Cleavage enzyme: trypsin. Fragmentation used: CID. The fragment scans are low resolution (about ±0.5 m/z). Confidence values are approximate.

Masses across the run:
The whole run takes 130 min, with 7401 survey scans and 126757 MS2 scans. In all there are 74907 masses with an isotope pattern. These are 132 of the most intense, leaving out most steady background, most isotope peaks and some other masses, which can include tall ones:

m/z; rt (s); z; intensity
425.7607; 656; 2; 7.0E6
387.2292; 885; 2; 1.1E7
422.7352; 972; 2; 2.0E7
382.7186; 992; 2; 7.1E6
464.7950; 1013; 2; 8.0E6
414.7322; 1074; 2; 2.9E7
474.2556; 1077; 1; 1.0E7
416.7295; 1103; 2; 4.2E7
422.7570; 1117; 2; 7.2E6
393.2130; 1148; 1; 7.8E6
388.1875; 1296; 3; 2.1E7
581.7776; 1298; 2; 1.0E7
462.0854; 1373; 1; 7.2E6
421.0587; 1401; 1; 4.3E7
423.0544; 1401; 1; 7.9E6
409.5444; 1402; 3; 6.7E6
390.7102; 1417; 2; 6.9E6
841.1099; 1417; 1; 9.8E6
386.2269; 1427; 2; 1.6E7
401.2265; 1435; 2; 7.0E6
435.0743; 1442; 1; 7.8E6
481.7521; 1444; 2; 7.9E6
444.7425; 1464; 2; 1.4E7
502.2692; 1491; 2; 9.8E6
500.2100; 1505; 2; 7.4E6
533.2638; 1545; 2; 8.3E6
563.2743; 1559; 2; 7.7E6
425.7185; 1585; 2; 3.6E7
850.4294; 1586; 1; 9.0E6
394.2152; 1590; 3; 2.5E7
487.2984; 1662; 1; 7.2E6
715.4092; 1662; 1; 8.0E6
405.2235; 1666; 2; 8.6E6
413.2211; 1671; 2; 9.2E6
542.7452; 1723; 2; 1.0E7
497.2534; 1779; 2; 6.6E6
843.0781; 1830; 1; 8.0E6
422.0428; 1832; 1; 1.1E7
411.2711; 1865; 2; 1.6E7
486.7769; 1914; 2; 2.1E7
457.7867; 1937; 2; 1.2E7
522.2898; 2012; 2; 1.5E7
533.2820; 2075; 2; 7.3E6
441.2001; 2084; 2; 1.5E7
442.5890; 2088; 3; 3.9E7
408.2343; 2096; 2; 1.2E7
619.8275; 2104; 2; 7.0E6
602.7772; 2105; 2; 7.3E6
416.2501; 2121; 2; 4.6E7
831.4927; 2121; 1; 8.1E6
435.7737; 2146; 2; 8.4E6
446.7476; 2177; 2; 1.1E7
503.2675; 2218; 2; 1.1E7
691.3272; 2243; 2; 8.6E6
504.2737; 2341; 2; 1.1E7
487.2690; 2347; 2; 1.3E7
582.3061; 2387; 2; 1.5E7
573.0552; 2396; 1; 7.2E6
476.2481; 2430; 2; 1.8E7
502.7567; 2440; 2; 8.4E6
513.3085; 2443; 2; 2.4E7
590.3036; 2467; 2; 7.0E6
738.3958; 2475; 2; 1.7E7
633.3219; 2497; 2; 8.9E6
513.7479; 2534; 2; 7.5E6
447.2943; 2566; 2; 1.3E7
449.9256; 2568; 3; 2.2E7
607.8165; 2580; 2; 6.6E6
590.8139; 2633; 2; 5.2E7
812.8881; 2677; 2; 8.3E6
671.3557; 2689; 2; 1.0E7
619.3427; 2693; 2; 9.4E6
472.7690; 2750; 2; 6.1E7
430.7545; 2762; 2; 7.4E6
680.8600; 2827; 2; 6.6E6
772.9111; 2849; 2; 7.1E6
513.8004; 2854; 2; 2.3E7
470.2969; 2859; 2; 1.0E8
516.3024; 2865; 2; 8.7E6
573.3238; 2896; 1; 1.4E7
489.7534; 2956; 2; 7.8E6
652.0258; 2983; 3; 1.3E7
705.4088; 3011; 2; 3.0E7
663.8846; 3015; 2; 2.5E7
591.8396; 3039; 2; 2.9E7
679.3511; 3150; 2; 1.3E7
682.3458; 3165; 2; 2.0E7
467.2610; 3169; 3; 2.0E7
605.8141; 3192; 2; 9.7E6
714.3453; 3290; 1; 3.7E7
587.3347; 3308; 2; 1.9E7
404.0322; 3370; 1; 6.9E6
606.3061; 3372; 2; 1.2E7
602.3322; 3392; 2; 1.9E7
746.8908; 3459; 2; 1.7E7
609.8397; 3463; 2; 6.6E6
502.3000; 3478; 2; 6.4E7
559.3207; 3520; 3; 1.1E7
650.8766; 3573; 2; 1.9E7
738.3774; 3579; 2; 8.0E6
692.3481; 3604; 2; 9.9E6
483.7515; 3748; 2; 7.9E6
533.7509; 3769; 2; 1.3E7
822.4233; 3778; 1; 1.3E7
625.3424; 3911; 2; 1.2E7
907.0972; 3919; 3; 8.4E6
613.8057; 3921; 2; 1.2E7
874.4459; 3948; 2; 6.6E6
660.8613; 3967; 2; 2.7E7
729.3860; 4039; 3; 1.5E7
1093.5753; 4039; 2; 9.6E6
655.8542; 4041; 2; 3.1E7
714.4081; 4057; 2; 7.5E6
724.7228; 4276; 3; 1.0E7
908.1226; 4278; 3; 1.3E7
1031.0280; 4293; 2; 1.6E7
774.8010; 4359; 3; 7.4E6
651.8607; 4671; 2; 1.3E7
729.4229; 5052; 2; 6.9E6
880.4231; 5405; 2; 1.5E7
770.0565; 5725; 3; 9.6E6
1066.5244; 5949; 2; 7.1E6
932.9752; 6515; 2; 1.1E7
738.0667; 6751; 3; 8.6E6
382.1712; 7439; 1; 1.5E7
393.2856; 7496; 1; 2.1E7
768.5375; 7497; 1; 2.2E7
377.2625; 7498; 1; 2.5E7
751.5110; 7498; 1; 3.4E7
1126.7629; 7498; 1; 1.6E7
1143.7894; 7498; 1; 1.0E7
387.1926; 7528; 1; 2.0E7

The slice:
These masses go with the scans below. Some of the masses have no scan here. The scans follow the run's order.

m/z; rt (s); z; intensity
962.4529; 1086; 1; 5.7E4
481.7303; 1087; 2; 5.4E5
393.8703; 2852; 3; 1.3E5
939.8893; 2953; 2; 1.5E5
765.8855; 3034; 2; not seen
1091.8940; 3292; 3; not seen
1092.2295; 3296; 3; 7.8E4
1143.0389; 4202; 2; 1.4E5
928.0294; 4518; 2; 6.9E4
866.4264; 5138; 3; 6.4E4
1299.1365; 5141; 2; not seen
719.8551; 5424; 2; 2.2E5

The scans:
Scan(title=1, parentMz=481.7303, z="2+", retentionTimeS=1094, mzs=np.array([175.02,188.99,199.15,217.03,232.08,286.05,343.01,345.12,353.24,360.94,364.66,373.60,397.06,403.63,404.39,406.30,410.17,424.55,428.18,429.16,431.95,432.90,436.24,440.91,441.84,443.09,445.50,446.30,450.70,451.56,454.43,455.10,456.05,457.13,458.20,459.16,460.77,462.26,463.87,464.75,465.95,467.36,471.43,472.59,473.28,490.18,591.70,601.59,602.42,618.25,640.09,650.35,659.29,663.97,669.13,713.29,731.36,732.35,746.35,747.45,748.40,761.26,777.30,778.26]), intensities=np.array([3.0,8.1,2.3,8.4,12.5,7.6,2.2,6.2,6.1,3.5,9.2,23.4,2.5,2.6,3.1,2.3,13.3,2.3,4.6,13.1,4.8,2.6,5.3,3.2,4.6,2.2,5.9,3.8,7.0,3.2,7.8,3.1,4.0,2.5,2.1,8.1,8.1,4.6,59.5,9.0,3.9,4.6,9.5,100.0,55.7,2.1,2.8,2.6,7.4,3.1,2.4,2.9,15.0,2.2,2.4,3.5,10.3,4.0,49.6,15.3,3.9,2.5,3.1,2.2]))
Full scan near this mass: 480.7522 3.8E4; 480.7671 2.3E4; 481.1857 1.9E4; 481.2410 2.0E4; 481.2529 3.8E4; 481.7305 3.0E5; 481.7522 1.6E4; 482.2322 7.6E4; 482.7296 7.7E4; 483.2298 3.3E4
Peak annotations: 175.02 -> y1 +R, 232.08 -> y2 +G, 345.12 -> y3 +L, 473.28 -> y4 +Q, 659.29 -> y6 +GE, 746.35 -> y7 +S, 373.60 -> y7^2, 217.03 -> b2 +DT, 490.18 -> b5 +SGE, 618.25 -> b6 +Q, 731.36 -> b7 +L, 364.66 -> y7-H2O^2, 286.05 -> b3-H2O, 343.01 -> b4-H2O, 713.29 -> b7-H2O, 188.99 -> a2, 472.59 -> precursor-H2O^2, 732.35 -> b7 13C, 747.45 -> y7 13C
Rank 1: DTSGEQLGR
Conf.: 0.99

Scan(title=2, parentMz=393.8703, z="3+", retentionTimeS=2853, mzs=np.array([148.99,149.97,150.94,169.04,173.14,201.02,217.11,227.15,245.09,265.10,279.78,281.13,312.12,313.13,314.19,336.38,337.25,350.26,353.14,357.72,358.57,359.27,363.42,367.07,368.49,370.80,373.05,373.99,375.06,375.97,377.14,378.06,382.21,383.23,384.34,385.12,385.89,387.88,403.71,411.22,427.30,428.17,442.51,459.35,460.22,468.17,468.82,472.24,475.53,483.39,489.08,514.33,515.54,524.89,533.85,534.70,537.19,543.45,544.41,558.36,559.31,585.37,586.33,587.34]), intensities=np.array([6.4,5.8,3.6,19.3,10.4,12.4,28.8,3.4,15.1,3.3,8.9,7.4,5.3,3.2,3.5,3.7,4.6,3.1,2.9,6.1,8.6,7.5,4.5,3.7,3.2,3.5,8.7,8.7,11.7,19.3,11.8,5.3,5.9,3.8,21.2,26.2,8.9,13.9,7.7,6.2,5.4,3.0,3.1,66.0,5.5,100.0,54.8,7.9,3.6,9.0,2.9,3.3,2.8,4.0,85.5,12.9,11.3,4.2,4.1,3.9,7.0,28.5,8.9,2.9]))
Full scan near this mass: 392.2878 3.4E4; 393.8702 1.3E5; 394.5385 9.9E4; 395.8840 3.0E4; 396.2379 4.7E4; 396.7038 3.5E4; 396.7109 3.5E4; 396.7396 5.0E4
Peak annotations: 411.22 -> y3 +VHR, 558.36 -> y4 +F, 279.78 -> y4^2, 468.17 -> y7^2 +ETF, 533.85 -> y8^2 +M, 245.09 -> b2 +IM, 385.12 -> b6^2, 459.35 -> y7-H2O^2, 217.11 -> a2, 387.88 -> precursor-H2O^3
Rank 1: IMETFFVHR
Conf.: 0.99

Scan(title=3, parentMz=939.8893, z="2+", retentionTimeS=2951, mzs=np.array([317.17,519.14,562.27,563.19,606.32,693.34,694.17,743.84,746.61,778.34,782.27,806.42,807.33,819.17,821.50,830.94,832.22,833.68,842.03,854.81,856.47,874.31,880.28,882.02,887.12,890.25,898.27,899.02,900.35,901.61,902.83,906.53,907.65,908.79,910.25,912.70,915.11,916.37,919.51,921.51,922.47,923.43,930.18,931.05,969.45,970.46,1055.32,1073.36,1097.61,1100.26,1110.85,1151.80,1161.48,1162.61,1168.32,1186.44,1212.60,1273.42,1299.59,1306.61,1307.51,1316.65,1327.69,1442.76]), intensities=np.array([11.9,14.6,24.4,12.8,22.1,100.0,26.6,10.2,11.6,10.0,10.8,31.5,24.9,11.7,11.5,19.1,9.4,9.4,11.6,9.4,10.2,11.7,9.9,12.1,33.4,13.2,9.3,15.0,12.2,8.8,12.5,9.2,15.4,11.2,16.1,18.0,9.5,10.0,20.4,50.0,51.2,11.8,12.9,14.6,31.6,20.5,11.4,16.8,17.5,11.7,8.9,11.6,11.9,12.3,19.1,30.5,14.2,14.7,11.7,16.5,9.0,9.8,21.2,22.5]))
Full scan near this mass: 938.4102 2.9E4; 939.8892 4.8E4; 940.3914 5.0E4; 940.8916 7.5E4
Peak annotations: 317.17 -> y3 +GLK, 519.14 -> y5 +SD, 606.32 -> y6 +S, 693.34 -> y7 +S, 806.42 -> y8 +I, 969.45 -> y9 +Y, 1097.61 -> y10 +Q, 1212.60 -> y11 +D, 1327.69 -> y12 +D, 1442.76 -> y13 +D, 830.94 -> y15^2 +SM, 782.27 -> b7, 910.25 -> b8 +Q, 1073.36 -> b9 +Y, 1186.44 -> b10 +I, 1273.42 -> b11 +S, 1055.32 -> b9-H2O, 931.05 -> precursor-H2O^2, 694.17 -> y7 13C, 970.46 -> y9 13C
Rank 1: MSSMDDDQYISSSDGLK
Conf.: 0.99

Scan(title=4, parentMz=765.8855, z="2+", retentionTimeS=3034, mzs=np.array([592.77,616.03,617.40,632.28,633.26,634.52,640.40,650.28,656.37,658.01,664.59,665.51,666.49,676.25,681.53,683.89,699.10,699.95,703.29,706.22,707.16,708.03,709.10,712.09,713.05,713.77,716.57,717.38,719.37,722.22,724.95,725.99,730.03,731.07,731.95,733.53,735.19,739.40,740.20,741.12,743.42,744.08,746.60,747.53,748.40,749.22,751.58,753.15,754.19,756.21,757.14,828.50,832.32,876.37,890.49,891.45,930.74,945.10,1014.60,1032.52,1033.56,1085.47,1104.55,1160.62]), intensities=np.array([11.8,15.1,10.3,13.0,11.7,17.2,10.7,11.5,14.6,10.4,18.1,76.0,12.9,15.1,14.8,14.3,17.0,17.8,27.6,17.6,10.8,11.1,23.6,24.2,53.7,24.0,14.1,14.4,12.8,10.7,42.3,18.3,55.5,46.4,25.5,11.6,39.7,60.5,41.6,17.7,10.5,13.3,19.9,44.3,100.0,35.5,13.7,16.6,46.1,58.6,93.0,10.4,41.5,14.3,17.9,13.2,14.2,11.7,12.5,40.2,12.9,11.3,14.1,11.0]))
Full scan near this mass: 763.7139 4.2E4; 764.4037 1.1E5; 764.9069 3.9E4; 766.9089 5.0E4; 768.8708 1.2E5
Peak annotations: 632.28 -> y5, 703.29 -> y6 +A, 832.32 -> y7 +E, 1032.52 -> y9 +SL, 1160.62 -> y10 +Q, 828.50 -> b8, 757.14 -> precursor-H2O^2, 1033.56 -> y9 13C
Rank 1: IADAQSLEANLEEK
Conf.: 0.95

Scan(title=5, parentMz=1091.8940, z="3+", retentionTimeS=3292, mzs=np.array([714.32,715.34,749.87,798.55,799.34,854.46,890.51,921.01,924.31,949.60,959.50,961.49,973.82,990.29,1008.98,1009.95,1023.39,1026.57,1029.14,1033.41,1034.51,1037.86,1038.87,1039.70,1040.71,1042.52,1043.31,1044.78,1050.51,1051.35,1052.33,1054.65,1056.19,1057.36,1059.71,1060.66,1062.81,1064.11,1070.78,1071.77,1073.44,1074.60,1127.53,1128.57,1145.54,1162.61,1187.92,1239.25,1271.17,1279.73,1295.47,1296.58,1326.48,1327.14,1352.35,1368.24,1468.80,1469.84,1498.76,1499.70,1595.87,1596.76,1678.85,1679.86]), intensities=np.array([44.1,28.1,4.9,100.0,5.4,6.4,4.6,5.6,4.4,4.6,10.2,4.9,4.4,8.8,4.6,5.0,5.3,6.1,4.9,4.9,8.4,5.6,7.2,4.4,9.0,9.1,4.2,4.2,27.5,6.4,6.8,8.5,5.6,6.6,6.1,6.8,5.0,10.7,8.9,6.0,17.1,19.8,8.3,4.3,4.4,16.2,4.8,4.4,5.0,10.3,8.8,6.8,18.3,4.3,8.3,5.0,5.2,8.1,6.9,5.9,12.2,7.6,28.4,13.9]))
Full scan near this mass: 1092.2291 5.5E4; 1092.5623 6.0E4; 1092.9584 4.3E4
Peak annotations: 1162.61 -> y11, 1498.76 -> y15, 749.87 -> y15^2, 1595.87 -> y16 +P, 798.55 -> y16^2, 990.29 -> y21^2, 1326.48 -> y29^2, 959.50 -> b10, 1127.53 -> b12 +PA, 1678.85 -> b19, 1128.57 -> b12 13C, 1499.70 -> y15 13C, 1596.76 -> y16 13C, 1679.86 -> b19 13C
Rank 1: FPGFSSPAPAPAPAPASGAPPPAAPAAEEAPPKPR
Conf.: 0.60
Lower-ranked matches: something else - 0.40

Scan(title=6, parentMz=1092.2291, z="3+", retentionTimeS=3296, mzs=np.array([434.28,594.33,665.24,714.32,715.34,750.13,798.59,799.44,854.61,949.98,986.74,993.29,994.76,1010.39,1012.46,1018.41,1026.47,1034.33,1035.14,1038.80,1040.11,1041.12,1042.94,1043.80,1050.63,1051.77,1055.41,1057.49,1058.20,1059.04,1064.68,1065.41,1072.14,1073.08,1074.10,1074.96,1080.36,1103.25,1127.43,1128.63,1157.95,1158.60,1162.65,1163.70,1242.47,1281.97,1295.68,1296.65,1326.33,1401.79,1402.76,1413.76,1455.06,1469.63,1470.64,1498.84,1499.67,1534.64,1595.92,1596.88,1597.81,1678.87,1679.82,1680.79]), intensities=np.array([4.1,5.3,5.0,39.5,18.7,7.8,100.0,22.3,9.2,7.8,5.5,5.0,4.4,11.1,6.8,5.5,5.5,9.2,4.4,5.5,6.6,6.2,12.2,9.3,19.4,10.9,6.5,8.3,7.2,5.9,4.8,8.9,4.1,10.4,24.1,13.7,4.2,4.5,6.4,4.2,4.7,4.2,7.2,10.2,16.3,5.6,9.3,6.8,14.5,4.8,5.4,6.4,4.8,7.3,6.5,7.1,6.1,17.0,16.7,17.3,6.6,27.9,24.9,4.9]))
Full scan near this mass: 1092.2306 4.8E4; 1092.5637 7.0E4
Peak annotations: 594.33 -> y5, 994.76 -> y9, 1162.65 -> y11 +PA, 1401.79 -> y14 +PAA, 1498.84 -> y15 +P, 750.13 -> y15^2, 1595.92 -> y16 +P, 798.59 -> y16^2, 1074.10 -> y23^2, 1242.47 -> y27^2, 1326.33 -> y29^2 +PA, 1042.94 -> y34^3, 1127.43 -> b12, 1295.68 -> b14 +PA, 1678.87 -> b19, 1065.41 -> y10 or y23-H2O^2, 1296.65 -> b14 13C, 1499.67 -> y15 13C, 1596.88 -> y16 13C, 1679.82 -> b19 13C
Rank 1: FPGFSSPAPAPAPAPASGAPPPAAPAAEEAPPKPR via the M+1 peak
Conf.: 0.90

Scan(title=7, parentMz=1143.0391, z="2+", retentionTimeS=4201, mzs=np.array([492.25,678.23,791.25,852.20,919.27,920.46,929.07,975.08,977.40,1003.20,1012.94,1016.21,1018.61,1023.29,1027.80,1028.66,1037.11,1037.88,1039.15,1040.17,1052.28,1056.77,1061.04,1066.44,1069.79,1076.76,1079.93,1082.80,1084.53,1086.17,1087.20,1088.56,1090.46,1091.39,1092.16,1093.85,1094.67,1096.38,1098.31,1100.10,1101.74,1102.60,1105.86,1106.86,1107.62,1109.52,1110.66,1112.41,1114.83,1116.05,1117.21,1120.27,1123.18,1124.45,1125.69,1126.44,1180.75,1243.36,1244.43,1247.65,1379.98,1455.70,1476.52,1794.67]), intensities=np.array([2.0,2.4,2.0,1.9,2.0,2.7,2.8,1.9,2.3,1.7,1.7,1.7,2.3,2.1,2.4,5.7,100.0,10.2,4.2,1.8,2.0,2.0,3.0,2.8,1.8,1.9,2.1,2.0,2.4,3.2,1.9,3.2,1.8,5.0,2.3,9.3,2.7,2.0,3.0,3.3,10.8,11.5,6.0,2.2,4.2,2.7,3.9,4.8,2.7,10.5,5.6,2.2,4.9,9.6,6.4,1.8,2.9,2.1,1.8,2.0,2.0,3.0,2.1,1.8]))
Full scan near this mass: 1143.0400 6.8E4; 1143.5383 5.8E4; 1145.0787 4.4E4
Peak annotations: 492.25 -> y4, 678.23 -> y5 +W, 977.40 -> y8 +SVL, 1037.11 -> y17^2, 1088.56 -> y9-H2O, 1476.52 -> b13-H2O
Rank 1: LVPYN[Deamidated]ANYQDESVLWTESR
Conf.: 0.45
Lower-ranked matches: LVPYNAN[Deamidated]YQDESVLWTESR - 0.20; something else - 0.35
The peaks do not settle the modification site.

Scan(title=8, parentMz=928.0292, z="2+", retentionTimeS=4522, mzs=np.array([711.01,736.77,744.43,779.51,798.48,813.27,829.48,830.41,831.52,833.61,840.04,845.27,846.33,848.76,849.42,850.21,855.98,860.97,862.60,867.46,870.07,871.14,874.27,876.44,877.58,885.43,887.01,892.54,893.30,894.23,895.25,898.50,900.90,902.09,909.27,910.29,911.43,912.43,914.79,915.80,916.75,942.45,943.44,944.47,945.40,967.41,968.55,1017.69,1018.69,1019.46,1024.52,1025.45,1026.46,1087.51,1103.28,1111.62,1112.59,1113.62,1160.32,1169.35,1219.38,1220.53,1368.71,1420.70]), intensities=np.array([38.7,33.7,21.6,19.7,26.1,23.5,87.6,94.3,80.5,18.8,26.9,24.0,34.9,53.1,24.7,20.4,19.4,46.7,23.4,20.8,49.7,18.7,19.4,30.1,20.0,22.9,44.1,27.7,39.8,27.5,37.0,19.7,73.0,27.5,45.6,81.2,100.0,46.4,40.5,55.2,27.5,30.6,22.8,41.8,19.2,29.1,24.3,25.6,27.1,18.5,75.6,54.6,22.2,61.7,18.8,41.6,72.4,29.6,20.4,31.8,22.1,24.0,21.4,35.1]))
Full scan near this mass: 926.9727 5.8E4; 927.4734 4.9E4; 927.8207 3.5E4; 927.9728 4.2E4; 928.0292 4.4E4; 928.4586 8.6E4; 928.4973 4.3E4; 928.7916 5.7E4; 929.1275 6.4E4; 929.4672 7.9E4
Peak annotations: 744.43 -> y7, 944.47 -> y9 +LS, 779.51 -> y15^2, 911.43 -> b9, 1024.52 -> b10 +L, 1111.62 -> b11 +S, 912.43 -> b9 13C, 945.40 -> y9 13C, 1025.45 -> b10 13C
Rank 1: LLATEGNLVLSNLGLAEK
Conf.: 0.90

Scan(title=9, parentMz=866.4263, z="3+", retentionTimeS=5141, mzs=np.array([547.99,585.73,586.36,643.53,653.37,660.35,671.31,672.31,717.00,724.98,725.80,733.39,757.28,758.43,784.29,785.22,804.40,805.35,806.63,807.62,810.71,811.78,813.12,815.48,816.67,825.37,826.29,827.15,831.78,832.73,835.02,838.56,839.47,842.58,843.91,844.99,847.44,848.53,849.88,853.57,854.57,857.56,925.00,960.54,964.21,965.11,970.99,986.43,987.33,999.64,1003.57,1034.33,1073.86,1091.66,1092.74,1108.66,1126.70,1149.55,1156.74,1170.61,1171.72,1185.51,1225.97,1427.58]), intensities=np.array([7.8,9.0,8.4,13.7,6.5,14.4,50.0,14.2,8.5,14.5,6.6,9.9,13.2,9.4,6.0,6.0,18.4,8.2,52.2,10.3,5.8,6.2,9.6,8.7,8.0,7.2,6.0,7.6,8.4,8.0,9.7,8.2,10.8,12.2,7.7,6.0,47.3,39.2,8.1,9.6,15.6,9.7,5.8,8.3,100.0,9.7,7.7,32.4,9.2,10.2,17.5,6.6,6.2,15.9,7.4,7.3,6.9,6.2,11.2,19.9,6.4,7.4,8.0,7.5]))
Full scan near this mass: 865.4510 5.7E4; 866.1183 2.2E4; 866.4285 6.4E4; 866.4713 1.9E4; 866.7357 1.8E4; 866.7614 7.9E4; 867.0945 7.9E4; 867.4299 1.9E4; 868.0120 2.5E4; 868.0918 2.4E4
Peak annotations: 733.39 -> y7, 847.44 -> y8 +N, 960.54 -> y9 +I, 1170.61 -> y11 +PL, 585.73 -> y11^2, 643.53 -> y12^2 +D, 724.98 -> y13^2 +Y, 806.63 -> y14^2 +Y, 964.21 -> y17^2 +PAF, 1126.70 -> y20^2 +PDL, 671.31 -> b6, 839.47 -> b8 +PA, 986.43 -> b9 +F, 1149.55 -> b10 +Y, 1427.58 -> b12 +YD, 672.31 -> b6 13C, 987.33 -> b9 13C, 1171.72 -> y11 13C
Rank 1: TEDPDLPAFYYDPLINPITSTSK
Conf.: 0.99

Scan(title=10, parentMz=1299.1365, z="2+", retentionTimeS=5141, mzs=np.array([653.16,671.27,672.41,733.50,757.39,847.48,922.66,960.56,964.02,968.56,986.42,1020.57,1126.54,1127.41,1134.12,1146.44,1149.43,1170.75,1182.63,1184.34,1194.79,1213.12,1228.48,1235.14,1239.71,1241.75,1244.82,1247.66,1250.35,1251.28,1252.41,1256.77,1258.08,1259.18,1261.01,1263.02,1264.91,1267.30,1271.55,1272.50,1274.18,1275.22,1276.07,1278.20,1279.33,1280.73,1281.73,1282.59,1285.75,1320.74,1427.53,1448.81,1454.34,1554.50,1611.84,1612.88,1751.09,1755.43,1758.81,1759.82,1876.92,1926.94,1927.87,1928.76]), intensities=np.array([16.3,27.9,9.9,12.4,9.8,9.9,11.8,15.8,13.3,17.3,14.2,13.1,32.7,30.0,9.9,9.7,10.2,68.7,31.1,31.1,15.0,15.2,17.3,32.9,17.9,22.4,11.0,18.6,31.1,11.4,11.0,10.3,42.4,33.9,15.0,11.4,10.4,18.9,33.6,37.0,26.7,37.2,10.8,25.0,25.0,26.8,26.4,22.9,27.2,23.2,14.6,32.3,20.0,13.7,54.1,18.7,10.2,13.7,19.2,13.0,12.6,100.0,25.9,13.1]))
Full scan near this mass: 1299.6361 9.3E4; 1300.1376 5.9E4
The same neutral mass as scan 9, in a different charge state and at about the same time. Recurring here: that scan's b10, b12, y7, y8, y9, y11, y17^2 and y20^2.
Peak annotations: 733.50 -> y7, 847.48 -> y8 +N, 960.56 -> y9 +I, 1170.75 -> y11 +PL, 1285.75 -> y12 +D, 1448.81 -> y13 +Y, 1611.84 -> y14 +Y, 1758.81 -> y15 +F, 1926.94 -> y17 +PA, 964.02 -> y17^2, 1020.57 -> y18^2 +L, 1126.54 -> y20^2 +PD, 1184.34 -> y21^2 +D, 671.27 -> b6, 986.42 -> b9 +PAF, 1149.43 -> b10 +Y, 1427.53 -> b12 +YD, 968.56 -> b9-H2O, 672.41 -> b6 13C, 1612.88 -> y14 13C, 1759.82 -> y15 13C, 1927.87 -> y17 13C
Rank 1: TEDPDLPAFYYDPLINPITSTSK
Conf.: 0.99

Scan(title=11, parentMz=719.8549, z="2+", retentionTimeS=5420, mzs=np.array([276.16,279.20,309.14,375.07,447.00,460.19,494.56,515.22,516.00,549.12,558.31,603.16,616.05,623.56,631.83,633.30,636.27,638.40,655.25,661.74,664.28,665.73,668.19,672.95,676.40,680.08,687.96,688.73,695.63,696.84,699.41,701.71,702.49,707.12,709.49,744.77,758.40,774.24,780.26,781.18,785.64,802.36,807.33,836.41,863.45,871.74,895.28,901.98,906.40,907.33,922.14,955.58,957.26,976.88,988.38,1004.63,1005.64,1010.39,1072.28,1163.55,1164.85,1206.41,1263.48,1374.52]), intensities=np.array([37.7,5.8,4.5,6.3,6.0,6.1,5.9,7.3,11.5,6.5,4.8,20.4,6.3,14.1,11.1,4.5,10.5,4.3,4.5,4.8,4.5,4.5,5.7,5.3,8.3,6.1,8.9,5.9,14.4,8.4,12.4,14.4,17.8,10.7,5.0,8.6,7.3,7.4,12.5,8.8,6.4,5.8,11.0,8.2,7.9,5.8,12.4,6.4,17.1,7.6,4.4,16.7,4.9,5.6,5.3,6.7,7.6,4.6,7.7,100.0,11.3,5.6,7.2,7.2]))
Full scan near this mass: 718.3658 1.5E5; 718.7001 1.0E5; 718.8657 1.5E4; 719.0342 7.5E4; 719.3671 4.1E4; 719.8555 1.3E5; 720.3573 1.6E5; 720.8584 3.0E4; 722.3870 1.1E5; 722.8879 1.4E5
Peak annotations: -
Rank 1: none found

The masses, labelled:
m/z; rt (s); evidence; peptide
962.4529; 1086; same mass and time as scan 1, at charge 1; DTSGEQLGR
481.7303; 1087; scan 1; DTSGEQLGR
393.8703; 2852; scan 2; IMETFFVHR
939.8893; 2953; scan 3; MSSMDDDQYISSSDGLK
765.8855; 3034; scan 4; IADAQSLEANLEEK
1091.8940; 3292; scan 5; FPGFSSPAPAPAPAPASGAPPPAAPAAEEAPPKPR (uncertain)
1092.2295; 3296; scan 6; FPGFSSPAPAPAPAPASGAPPPAAPAAEEAPPKPR via the M+1 peak
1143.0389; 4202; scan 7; LVPYN[Deamidated]ANYQDESVLWTESR (only a guess)
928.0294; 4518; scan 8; LLATEGNLVLSNLGLAEK
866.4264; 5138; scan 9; TEDPDLPAFYYDPLINPITSTSK
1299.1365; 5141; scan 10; TEDPDLPAFYYDPLINPITSTSK
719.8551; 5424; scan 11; unknown